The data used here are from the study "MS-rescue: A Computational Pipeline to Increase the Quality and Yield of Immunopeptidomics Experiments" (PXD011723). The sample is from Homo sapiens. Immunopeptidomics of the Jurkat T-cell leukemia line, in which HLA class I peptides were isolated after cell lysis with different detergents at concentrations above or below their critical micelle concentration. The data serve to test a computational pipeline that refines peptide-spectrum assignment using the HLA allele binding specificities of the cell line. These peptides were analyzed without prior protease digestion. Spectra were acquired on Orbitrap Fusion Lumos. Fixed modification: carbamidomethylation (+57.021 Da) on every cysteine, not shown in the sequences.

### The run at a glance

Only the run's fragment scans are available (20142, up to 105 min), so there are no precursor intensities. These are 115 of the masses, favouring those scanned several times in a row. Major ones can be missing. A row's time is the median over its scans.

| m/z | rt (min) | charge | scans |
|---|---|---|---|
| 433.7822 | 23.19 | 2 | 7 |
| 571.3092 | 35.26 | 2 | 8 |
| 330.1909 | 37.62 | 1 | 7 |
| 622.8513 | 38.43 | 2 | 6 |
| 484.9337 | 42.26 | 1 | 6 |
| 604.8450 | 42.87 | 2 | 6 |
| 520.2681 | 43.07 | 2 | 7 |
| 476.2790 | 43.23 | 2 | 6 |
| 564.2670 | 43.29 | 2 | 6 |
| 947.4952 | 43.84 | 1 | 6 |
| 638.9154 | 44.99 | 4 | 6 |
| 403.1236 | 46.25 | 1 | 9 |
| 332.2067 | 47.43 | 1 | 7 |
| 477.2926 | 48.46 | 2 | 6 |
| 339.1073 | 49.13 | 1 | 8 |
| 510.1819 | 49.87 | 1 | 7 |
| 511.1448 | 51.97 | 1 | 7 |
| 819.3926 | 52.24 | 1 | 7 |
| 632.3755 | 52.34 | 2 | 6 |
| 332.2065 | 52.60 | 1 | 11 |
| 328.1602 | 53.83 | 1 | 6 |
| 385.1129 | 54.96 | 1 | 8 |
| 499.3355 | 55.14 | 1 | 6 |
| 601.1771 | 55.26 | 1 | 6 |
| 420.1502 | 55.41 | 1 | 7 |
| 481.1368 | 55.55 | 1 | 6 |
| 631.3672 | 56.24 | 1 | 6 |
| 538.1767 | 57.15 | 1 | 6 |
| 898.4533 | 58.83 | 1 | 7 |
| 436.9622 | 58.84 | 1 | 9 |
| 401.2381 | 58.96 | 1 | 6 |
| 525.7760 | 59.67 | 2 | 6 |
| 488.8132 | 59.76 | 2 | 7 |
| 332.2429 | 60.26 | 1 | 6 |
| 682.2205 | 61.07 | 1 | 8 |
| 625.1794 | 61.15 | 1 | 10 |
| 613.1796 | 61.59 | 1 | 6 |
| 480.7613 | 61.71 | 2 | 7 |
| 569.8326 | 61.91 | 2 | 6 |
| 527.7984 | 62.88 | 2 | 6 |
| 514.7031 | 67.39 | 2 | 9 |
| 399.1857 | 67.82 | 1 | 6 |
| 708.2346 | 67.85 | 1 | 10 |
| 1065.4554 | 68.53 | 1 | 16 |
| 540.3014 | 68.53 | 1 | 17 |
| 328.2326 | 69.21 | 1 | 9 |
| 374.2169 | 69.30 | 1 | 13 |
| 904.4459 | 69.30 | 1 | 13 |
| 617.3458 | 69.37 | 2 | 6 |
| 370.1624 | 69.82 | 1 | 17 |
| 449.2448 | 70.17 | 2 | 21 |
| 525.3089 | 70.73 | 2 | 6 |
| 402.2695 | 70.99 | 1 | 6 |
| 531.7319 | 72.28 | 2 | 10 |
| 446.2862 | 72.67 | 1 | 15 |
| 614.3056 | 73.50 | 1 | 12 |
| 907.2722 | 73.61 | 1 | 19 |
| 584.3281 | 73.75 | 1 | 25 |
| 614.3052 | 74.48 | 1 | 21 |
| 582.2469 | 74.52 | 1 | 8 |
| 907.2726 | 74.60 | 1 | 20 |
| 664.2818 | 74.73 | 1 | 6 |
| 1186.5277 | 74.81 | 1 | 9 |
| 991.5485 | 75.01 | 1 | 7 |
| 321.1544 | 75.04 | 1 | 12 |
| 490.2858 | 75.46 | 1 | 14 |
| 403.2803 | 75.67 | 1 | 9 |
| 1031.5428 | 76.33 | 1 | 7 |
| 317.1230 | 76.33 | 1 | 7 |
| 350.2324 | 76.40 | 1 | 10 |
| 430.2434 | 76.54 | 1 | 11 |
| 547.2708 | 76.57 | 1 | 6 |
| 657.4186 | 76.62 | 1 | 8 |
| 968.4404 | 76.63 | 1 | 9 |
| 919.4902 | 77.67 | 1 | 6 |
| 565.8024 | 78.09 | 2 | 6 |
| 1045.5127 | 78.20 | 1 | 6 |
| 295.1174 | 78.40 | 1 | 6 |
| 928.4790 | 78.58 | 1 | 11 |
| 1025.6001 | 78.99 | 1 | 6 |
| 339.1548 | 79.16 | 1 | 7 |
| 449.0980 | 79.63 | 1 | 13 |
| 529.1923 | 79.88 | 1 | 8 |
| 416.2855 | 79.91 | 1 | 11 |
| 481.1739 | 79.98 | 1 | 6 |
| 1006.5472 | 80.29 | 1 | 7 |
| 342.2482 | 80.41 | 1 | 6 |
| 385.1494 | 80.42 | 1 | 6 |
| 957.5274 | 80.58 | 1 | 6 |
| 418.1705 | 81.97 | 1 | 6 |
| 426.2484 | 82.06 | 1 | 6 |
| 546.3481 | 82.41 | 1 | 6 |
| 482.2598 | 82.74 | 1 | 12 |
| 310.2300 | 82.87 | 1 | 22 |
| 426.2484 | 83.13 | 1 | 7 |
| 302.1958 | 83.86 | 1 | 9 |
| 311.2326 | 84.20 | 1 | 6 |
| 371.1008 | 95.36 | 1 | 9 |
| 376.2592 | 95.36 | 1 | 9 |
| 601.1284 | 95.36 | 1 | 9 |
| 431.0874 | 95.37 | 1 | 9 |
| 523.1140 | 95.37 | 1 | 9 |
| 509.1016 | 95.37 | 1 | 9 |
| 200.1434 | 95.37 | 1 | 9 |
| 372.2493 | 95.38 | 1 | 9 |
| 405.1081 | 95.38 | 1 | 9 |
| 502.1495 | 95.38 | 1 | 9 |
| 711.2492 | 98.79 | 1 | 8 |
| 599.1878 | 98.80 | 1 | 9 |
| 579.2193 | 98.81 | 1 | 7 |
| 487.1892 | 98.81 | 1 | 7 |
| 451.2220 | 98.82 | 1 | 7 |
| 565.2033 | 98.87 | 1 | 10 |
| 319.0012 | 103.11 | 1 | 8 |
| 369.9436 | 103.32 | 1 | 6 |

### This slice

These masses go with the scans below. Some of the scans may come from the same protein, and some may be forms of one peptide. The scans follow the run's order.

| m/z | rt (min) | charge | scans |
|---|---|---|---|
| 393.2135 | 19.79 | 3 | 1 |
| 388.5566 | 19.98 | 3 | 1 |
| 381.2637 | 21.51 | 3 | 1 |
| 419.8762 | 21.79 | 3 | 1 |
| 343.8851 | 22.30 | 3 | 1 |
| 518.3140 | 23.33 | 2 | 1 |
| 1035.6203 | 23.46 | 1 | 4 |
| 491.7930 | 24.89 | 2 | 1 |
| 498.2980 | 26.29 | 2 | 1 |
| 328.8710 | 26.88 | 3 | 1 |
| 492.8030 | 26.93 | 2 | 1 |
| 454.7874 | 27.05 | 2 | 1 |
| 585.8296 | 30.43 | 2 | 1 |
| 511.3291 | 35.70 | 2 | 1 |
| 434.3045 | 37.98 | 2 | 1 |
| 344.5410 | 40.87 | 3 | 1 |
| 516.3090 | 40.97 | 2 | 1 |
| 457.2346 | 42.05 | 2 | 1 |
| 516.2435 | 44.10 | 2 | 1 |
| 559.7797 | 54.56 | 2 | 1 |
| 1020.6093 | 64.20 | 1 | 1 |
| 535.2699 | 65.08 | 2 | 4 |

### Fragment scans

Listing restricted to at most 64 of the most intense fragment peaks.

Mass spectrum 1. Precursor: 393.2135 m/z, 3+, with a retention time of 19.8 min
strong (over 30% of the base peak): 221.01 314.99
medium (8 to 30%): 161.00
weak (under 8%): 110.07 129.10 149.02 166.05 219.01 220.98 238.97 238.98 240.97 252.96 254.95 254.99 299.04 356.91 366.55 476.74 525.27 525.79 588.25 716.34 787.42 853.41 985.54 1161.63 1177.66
Interpreted peaks: 110.07: Imm-H; 166.05: y1+; 476.74: y7++; 525.27: y8++; 588.25: y4+; 716.34: y5+; 853.41: y6+
Assignment: KPVHKHREM[Oxidation] (prob. 90%)

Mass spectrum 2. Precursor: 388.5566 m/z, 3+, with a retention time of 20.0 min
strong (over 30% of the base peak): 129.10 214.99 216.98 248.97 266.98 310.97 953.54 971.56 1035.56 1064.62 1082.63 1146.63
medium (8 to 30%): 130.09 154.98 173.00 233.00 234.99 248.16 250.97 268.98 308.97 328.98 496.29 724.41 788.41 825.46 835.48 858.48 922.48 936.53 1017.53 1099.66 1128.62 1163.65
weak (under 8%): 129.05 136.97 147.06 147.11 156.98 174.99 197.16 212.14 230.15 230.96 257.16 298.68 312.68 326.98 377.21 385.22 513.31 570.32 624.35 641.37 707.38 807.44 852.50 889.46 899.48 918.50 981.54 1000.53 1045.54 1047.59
Interpreted peaks: 129.10: y1-H2O+; 130.09: y1-NH3+; 147.11: y1+; 230.15: y2-H2O+; 248.16: y2+; 257.16: b4++; 312.68: b5-NH3++; 496.29: b4-NH3+; 513.31: b4+; 624.35: b5-NH3+; 641.37: b5+; 724.41: b6-CH4SO+; 788.41: b6+; 852.50: b7-CH4SO+; 858.48: y7-CH4SO+; 899.48: b7-NH3+; 922.48: y7+; 971.56: y8-CH4SO+; 1000.53: b8-NH3+; 1035.56: y8+; 1163.65: p+
Assignment: KLRDQM[Oxidation]KTK (prob. 99%)

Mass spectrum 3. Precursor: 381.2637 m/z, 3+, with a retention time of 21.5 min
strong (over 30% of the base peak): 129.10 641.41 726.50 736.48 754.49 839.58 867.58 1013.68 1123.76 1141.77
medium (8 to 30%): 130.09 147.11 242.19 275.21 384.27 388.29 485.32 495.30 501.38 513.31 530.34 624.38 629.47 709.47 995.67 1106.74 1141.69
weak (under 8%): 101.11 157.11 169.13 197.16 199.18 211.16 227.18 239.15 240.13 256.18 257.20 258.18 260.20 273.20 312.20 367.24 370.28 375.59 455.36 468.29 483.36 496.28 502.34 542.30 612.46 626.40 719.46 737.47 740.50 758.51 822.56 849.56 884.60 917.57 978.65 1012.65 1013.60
Interpreted peaks: 101.11: Imm-K; 129.10: y1-H2O+; 130.09: y1-NH3+; 147.11: y1+; 199.18: int. II-CO; 227.18: int. II; 239.15: b2-NH3+; 242.19: int. KI; 256.18: b2+; 257.20: y2-H2O+; 258.18: y2-NH3+; 275.21: y2+; 312.20: b5-H2O++; 367.24: b3-NH3+; 370.28: y3-H2O+; 375.59: p-NH3+++; 384.27: b3+; 388.29: y3+; 483.36: y4-H2O+; 485.32: a4+; 495.30: b4-H2O+; 496.28: b4-NH3+; 501.38: y4+; 513.31: b4+; 624.38: b5-NH3+; 629.47: y5+; 641.41: b5+; 726.50: a6+; 736.48: b6-H2O+; 737.47: b6-NH3+; 740.50: y6-H2O+; 754.49: b6+; 758.51: y6+; 839.58: a7+; 849.56: b7-H2O+; 867.58: b7+; 978.65: b8-NH3+; 995.67: b8+; 1141.77: p+
Assignment: RVKEKIIKK (prob. 99%)

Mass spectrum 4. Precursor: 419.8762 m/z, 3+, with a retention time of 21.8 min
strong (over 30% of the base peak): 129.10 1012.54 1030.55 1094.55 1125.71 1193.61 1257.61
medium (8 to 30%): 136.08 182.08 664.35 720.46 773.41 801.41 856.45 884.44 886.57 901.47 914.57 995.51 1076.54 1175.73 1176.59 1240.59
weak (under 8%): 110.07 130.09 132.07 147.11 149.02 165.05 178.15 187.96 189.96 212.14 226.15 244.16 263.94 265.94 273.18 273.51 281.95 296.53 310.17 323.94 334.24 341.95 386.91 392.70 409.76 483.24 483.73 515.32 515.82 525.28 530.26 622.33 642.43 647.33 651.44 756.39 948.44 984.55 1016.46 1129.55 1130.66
Interpreted peaks: 110.07: Imm-H; 136.08: Imm-Y; 182.08: y1+; 310.17: y2+; 392.70: b6-NH3++; 530.26: b8-NH3++; 647.33: b5-NH3+; 664.35: b5+; 773.41: a6+; 801.41: b6+; 884.44: b7-CH4SO+; 948.44: b7+; 1012.54: b8-CH4SO+; 1076.54: b8+; 1257.61: p+
Assignment: RTYSRHM[Oxidation]KY (prob. 95%)

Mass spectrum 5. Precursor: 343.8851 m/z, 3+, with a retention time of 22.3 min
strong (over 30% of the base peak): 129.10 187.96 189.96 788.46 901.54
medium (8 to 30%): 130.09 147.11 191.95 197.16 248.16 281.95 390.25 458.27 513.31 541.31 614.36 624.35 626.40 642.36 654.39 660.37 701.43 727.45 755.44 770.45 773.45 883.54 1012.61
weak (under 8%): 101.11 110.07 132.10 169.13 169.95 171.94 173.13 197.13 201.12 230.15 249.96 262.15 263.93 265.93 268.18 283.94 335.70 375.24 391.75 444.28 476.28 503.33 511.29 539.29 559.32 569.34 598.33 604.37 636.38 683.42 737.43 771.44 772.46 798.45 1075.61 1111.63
Interpreted peaks: 101.11: a1+; 129.10: y1-H2O+; 130.09: y1-NH3+; 147.11: y1+; 230.15: y2-H2O+; 248.16: y2+; 391.75: b7++; 444.28: y4+; 458.27: int. LSTR; 569.34: b5-NH3+; 683.42: b6+; 701.43: y6+; 770.45: y7-H2O+; 771.44: y7-NH3+; 788.46: y7+; 883.54: b8+; 901.54: y8+
Assignment: KLSTRPVTK (prob. 99%)

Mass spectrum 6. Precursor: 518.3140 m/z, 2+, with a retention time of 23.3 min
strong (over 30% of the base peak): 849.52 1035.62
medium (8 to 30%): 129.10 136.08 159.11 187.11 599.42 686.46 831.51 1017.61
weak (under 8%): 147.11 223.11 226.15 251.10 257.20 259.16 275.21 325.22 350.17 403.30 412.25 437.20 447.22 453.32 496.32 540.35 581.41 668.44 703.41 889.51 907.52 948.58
Interpreted peaks: 129.10: y1-H2O+; 136.08: Imm-Y; 147.11: y1+; 159.11: a2+; 187.11: b2+; 223.11: int. YS-CO; 251.10: int. YS; 257.20: y2-H2O+; 275.21: y2+; 325.22: int. PVK; 350.17: b3+; 403.30: y3+; 412.25: int. SPVK; 437.20: b4+; 447.22: int. VYSP; 453.32: int. PVKK; 599.42: y5+; 668.44: y6-H2O+; 686.46: y6+; 831.51: y7-H2O+; 849.52: y7+; 889.51: b8+; 948.58: y8+; 1035.62: p+
Assignment: SVYSPVKKK (prob. 99%)

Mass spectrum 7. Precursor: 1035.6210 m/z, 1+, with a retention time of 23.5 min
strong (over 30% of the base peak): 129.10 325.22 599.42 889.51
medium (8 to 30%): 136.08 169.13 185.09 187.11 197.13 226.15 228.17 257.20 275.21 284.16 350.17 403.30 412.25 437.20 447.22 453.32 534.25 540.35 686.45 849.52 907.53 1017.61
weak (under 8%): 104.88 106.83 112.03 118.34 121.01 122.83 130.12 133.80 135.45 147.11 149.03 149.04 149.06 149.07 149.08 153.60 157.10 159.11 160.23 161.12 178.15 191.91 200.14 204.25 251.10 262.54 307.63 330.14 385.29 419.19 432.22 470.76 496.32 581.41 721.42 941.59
The same neutral mass as scan 6, at another charge and at about the same time. The peaks in common include scan 6's b4+, b8+, y1+, y2+, y3+, y5+, y6+ and y7+.
Interpreted peaks: 129.10: y1-H2O+; 136.08: Imm-Y; 147.11: y1+; 159.11: a2+; 187.11: b2+; 257.20: y2-H2O+; 275.21: y2+; 284.16: int. SPV; 325.22: int. PVK; 350.17: b3+; 385.29: y3-H2O+; 403.30: y3+; 412.25: int. SPVK; 419.19: b4-H2O+; 437.20: b4+; 447.22: int. VYSP; 453.32: int. PVKK; 534.25: b5+; 599.42: y5+; 686.45: y6+; 849.52: y7+; 889.51: b8+; 1017.61: p-H2O+
Assignment: SVYSPVKKK (prob. 99%)

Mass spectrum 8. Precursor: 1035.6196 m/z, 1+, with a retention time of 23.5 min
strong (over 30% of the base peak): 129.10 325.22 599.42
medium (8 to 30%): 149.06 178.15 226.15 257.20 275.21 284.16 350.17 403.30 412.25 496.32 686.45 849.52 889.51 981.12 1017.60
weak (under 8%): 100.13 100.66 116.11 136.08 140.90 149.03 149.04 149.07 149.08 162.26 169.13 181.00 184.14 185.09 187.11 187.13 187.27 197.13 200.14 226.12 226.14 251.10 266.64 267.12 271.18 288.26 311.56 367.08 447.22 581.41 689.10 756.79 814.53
The same neutral mass as scan 6, at another charge and at about the same time. The peaks in common include scan 6's b2+, b3+, b8+, y2+, y3+, y5+, y6+ and y7+.
Interpreted peaks: 129.10: y1-H2O+; 136.08: Imm-Y; 187.11: b2+; 257.20: y2-H2O+; 275.21: y2+; 284.16: int. SPV; 325.22: int. PVK; 350.17: b3+; 403.30: y3+; 412.25: int. SPVK; 447.22: int. VYSP; 599.42: y5+; 686.45: y6+; 849.52: y7+; 889.51: b8+; 1017.60: p-H2O+
Assignment: SVYSPVKKK (prob. 99%)

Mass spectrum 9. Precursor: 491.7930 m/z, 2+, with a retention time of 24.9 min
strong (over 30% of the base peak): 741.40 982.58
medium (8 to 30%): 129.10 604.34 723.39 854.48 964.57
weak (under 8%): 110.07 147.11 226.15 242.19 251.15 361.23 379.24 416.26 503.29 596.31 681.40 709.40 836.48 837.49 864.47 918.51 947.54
Interpreted peaks: 110.07: Imm-H; 242.19: b2+; 251.15: int. LH; 361.23: b3-H2O+; 379.24: b3+; 416.26: y4+; 503.29: y5+; 604.34: y6+; 723.39: y7-H2O+; 741.40: y7+; 836.48: y8-H2O+; 854.48: y8+; 982.58: p+
Assignment: KLHTSIAGR (prob. 99%)

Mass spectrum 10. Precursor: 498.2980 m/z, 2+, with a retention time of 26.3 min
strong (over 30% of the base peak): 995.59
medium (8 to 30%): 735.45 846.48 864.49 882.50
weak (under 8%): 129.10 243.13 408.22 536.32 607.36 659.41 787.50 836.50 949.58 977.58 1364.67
Interpreted peaks: 243.13: y2-H2O+; 408.22: b4+; 536.32: b5+; 607.36: b6+; 659.41: y6+; 735.45: b7+; 787.50: y7+; 836.50: a8+; 846.48: b8-H2O+; 864.49: b8+; 995.59: p+
Assignment: [Gln->pyro-Glu]-QPKAKAKEL (prob. 99%)

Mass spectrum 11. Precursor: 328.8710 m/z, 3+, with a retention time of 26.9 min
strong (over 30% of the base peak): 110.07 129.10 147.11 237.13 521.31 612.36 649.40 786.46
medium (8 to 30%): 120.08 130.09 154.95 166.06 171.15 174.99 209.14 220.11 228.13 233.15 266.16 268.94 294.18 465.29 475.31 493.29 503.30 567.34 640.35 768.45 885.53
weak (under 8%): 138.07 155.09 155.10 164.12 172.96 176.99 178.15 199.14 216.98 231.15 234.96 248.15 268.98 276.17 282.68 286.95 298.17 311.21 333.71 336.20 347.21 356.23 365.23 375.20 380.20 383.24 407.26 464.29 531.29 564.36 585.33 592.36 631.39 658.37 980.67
Interpreted peaks: 110.07: Imm-H; 120.08: Imm-F; 129.10: y1-H2O+; 130.09: y1-NH3+; 147.11: y1+; 171.15: a2+; 199.14: b2+; 209.14: int. VH-CO; 228.13: int. GGL; 237.13: int. VH; 266.16: int. HK; 276.17: y2-H2O+; 294.18: y2+; 336.20: b3+; 356.23: int. KGGL; 365.23: int. VHK; 375.20: int. GGLF; 380.20: int. HKGG; 407.26: y3+; 464.29: y4+; 521.31: y5+; 649.40: y6+; 786.46: y7+; 885.53: y8+
Assignment: VVHKGGLFK (prob. 99%)

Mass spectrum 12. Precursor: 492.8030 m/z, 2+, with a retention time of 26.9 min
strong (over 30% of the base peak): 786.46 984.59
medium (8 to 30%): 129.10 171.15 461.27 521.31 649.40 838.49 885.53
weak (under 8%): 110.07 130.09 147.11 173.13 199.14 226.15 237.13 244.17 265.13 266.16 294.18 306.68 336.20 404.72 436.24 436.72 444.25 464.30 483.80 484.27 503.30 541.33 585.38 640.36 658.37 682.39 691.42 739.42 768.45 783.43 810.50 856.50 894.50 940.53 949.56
The same neutral mass as scan 11, at another charge and at about the same time. Recurring here: scan 11's b2+, b3+, y1+, y2+, y5+, y6+, y7+ and y8+.
Interpreted peaks: 110.07: Imm-H; 129.10: y1-H2O+; 130.09: y1-NH3+; 147.11: y1+; 171.15: a2+; 199.14: b2+; 237.13: int. VH; 266.16: int. HK; 294.18: y2+; 336.20: b3+; 464.30: b4+; 483.80: p-H2O++; 521.31: y5+; 649.40: y6+; 691.42: b7+; 786.46: y7+; 810.50: a8+; 838.49: b8+; 885.53: y8+; 984.59: p+
Assignment: VVHKGGLFK (prob. 99%)

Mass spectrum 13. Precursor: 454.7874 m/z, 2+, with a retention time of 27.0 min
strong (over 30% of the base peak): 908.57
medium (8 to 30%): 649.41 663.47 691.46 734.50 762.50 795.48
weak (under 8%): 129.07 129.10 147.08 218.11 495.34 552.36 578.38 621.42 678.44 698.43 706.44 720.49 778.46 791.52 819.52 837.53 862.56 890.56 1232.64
Interpreted peaks: 129.07: y2-H2O+; 147.08: y2+; 218.11: y3+; 495.34: b4+; 578.38: int. PRKPV; 649.41: int. PRKPVA; 663.47: a6+; 691.46: b6+; 698.43: y7+; 734.50: a7+; 762.50: b7+; 778.46: y8-NH3+; 791.52: a8+; 795.48: y8+; 819.52: b8+; 908.57: p+
Assignment: LPRKPVAGA (prob. 99%)

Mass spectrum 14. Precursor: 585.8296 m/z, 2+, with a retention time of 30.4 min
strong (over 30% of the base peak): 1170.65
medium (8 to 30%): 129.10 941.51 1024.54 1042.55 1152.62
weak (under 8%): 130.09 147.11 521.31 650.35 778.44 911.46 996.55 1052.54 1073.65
Interpreted peaks: 129.10: y1-H2O+; 130.09: y1-NH3+; 147.11: y1+; 521.31: b4+; 650.35: b5+; 778.44: y6+; 911.46: b7+; 941.51: y7+; 996.55: a8+; 1024.54: b8+; 1042.55: y8+; 1170.65: p+
Assignment: KTYKENFLK (prob. 99%)

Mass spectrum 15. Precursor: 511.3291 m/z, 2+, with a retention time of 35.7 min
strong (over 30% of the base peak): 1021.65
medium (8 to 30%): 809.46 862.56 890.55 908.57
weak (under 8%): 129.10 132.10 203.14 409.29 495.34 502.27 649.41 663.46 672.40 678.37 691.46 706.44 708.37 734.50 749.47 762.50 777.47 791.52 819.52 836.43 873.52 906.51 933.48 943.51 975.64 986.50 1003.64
Relative to scan 13, this peptide measures about 113.08 Da heavier. Shared peaks include scan 13's b4+, b6+, b7+ and b8+. Shifted by that mass: scan 13's y8+ to 908.57 (y9+ here).
Interpreted peaks: 132.10: y1+; 203.14: y2+; 495.34: b4+; 649.41: int. PRKPVA; 663.46: a6+; 691.46: b6+; 734.50: a7+; 762.50: b7+; 791.52: a8+; 819.52: b8+; 862.56: a9+; 890.55: b9+; 908.57: y9+; 1021.65: p+
Assignment: LPRKPVAGAL (prob. 99%)

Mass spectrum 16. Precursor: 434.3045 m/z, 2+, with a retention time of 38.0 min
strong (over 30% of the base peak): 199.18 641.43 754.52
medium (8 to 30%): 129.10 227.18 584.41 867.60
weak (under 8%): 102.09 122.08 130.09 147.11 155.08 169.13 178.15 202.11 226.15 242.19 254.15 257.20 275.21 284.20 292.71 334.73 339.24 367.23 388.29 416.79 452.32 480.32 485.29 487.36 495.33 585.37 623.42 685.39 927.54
Interpreted peaks: 129.10: y1-H2O+; 130.09: y1-NH3+; 147.11: y1+; 155.08: int. GP; 199.18: a2+; 227.18: b2+; 242.19: int. LK; 254.15: int. GPV; 257.20: y2-H2O+; 275.21: y2+; 284.20: b3+; 292.71: y5++; 367.23: int. LGPV; 388.29: y3+; 452.32: a5+; 480.32: b5+; 487.36: y4+; 584.41: y5+; 641.43: y6+; 754.52: y7+; 867.60: p+
Assignment: LLGPVLKK (prob. 99%)

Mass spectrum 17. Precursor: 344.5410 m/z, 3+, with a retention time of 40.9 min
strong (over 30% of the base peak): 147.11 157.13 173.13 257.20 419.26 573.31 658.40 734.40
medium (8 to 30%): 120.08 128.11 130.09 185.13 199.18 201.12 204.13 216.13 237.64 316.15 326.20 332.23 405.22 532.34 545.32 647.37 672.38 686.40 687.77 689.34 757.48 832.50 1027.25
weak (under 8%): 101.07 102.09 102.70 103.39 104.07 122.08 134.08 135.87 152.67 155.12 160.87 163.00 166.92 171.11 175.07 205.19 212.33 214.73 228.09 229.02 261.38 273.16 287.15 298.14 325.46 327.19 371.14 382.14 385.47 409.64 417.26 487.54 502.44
Interpreted peaks: 130.09: y1-NH3+; 147.11: y1+; 157.13: a2+; 185.13: b2+; 204.13: y2+; 298.14: int. LSD-H2O; 316.15: int. LSD; 332.23: y3+; 419.26: y4+; 532.34: y5+; 647.37: y6+; 734.40: y7+
Assignment: ALLSDISKGK (prob. 99%)

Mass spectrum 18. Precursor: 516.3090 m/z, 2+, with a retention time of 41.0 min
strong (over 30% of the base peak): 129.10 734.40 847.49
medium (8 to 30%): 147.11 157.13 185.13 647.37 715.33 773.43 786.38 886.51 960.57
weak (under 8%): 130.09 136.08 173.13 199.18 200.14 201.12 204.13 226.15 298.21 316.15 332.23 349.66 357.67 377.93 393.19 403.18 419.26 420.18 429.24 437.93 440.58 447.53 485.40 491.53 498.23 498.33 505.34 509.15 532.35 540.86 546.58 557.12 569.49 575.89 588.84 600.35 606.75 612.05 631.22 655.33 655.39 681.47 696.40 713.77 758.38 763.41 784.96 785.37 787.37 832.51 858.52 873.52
The same neutral mass as scan 17, at another charge and at about the same time. Recurring here: scan 17's b2+, y1+, y2+, y3+, y4+, y5+, y6+ and y7+.
Interpreted peaks: 129.10: y1-H2O+; 130.09: y1-NH3+; 147.11: y1+; 157.13: a2+; 173.13: int. LS-CO; 185.13: b2+; 201.12: int. LS; 204.13: y2+; 298.21: b3+; 316.15: int. LSD; 332.23: y3+; 403.18: int. SDIS; 419.26: y4+; 429.24: int. LLSD; 532.35: y5+; 647.37: y6+; 734.40: y7+; 847.49: y8+; 960.57: y9+
Assignment: ALLSDISKGK (prob. 99%)

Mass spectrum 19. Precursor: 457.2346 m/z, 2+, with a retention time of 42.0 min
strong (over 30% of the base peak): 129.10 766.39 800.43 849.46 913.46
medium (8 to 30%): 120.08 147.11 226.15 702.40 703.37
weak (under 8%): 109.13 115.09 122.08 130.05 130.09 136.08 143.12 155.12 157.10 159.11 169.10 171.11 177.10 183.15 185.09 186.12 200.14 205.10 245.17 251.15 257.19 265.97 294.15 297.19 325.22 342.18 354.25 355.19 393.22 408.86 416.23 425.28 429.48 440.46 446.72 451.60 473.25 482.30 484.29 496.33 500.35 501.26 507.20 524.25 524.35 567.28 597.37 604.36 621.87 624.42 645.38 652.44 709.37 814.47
Interpreted peaks: -
Assignment: none found

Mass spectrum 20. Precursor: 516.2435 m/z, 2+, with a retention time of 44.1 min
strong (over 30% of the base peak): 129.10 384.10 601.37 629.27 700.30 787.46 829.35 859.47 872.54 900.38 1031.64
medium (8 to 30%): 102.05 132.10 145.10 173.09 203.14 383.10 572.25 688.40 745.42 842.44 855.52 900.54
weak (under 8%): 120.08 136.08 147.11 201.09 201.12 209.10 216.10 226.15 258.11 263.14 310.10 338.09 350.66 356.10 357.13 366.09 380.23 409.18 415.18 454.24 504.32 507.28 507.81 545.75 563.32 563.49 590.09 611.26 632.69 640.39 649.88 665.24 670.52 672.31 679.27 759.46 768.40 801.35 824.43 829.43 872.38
Interpreted peaks: 102.05: Imm-E; 132.10: y1+; 136.08: Imm-Y; 203.14: y2+; 209.10: b2+; 258.11: int. GAE; 350.66: b7++; 409.18: b4+; 415.18: b8++; 572.25: b5+; 611.26: b6-H2O+; 629.27: b6+; 672.31: a7+; 700.30: b7+; 801.35: a8+; 829.35: b8+; 872.38: a9+; 900.38: b9+
Assignment: HAAEYGAEAL (prob. 99%)

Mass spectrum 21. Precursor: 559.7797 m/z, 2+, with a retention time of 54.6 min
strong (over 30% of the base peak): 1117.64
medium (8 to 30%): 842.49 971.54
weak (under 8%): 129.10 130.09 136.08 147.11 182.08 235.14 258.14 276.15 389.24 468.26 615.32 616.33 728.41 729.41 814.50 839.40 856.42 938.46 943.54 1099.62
Interpreted peaks: 136.08: Imm-Y; 182.08: y1+; 235.14: a2+; 839.40: y7-NH3+; 856.42: y7+
Assignment: VYKAFVDNY (prob. 80%); else EKYHDGIEK (prob. 10%)

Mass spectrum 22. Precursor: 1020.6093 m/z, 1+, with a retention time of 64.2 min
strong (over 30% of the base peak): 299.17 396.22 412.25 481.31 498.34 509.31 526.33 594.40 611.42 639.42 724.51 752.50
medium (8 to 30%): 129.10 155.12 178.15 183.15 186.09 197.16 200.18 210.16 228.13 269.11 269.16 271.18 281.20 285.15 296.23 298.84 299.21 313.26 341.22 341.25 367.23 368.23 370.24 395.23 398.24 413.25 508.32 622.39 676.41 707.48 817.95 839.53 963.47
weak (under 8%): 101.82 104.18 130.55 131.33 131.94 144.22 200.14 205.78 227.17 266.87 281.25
Interpreted peaks: 200.18: a2+; 269.11: y2+; 285.15: int. VAN; 299.17: int. ANI; 299.21: b3+; 341.22: int. NII; 396.22: b4-NH3+; 398.24: int. VANI; 412.25: int. ANII; 413.25: b4+; 498.34: a5+; 508.32: b5-H2O+; 509.31: b5-NH3+; 526.33: b5+; 611.42: a6+; 622.39: b6-NH3+; 639.42: b6+; 724.51: a7+; 752.50: b7+; 839.53: b8+
Assignment: KVANIILSY (prob. 99%)

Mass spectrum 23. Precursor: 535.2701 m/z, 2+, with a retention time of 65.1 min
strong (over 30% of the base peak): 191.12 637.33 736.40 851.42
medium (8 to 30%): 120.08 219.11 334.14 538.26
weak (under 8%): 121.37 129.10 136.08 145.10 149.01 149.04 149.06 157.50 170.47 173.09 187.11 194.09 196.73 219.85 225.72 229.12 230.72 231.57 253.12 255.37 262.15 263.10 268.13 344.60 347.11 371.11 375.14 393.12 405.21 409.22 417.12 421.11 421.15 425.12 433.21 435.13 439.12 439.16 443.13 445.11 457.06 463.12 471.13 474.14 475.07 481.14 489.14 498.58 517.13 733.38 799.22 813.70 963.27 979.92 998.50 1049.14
Interpreted peaks: 120.08: Imm-F; 191.12: a2+; 219.11: b2+; 229.12: int. VE; 253.12: y2+; 263.10: int. FD; 334.14: b3+; 405.21: a4+; 409.22: y3+; 433.21: b4+; 538.26: y4+; 637.33: y5+; 736.40: y6+; 851.42: y7+; 998.50: y8+
Assignment: AFDVVERSF (prob. 99%)

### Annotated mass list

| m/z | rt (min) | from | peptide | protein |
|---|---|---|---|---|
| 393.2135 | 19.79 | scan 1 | KPVHKHREM[Oxidation] | RPL15 |
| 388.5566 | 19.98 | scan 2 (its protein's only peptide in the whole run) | KLRDQM[Oxidation]KTK | EXOC6B (rests on one peptide) |
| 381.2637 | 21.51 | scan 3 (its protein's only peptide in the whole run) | RVKEKIIKK | IFT122 (rests on one peptide) |
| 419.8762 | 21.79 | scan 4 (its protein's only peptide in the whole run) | RTYSRHM[Oxidation]KY | TRIM34 (rests on one peptide) |
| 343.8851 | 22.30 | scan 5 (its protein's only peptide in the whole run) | KLSTRPVTK | GIMAP6 (rests on one peptide) |
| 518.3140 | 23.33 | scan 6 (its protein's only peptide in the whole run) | SVYSPVKKK | NUP42 (rests on one peptide) |
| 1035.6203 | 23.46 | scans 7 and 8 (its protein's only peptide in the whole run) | SVYSPVKKK | NUP42 (rests on one peptide) |
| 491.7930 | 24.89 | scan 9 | KLHTSIAGR | HMGCR |
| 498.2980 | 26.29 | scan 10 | [Gln->pyro-Glu]-QPKAKAKEL | CKAP5 |
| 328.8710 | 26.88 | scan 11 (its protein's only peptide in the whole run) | VVHKGGLFK | CC2D1A (rests on one peptide) |
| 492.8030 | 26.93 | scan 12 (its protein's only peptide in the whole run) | VVHKGGLFK | CC2D1A (rests on one peptide) |
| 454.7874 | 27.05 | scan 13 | LPRKPVAGA | COPS8 |
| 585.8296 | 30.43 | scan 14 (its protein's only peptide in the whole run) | KTYKENFLK | USP39 (rests on one peptide) |
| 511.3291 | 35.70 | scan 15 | LPRKPVAGAL | COPS8 |
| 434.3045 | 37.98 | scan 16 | LLGPVLKK | IP6K2 |
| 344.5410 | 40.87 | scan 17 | ALLSDISKGK | WIPF1 |
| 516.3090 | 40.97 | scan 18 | ALLSDISKGK | WIPF1 |
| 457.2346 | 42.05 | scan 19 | unknown | - |
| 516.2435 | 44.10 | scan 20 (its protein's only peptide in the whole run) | HAAEYGAEAL | HBA of Bos taurus (or a close relative), a contaminant (rests on one peptide) |
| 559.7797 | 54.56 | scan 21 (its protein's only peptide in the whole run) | VYKAFVDNY (uncertain) | ABR, if the peptide is right (rests on one peptide) |
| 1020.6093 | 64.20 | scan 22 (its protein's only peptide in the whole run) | KVANIILSY | SPG11 (rests on one peptide) |
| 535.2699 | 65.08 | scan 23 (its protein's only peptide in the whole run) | AFDVVERSF | TAB1 (rests on one peptide) |

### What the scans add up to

- Scans 13 and 15: 2 peptides of COP9 signalosome complex subunit 8 (COPS8, Q99627). These scans cover residues 163-172 of its 209 residues.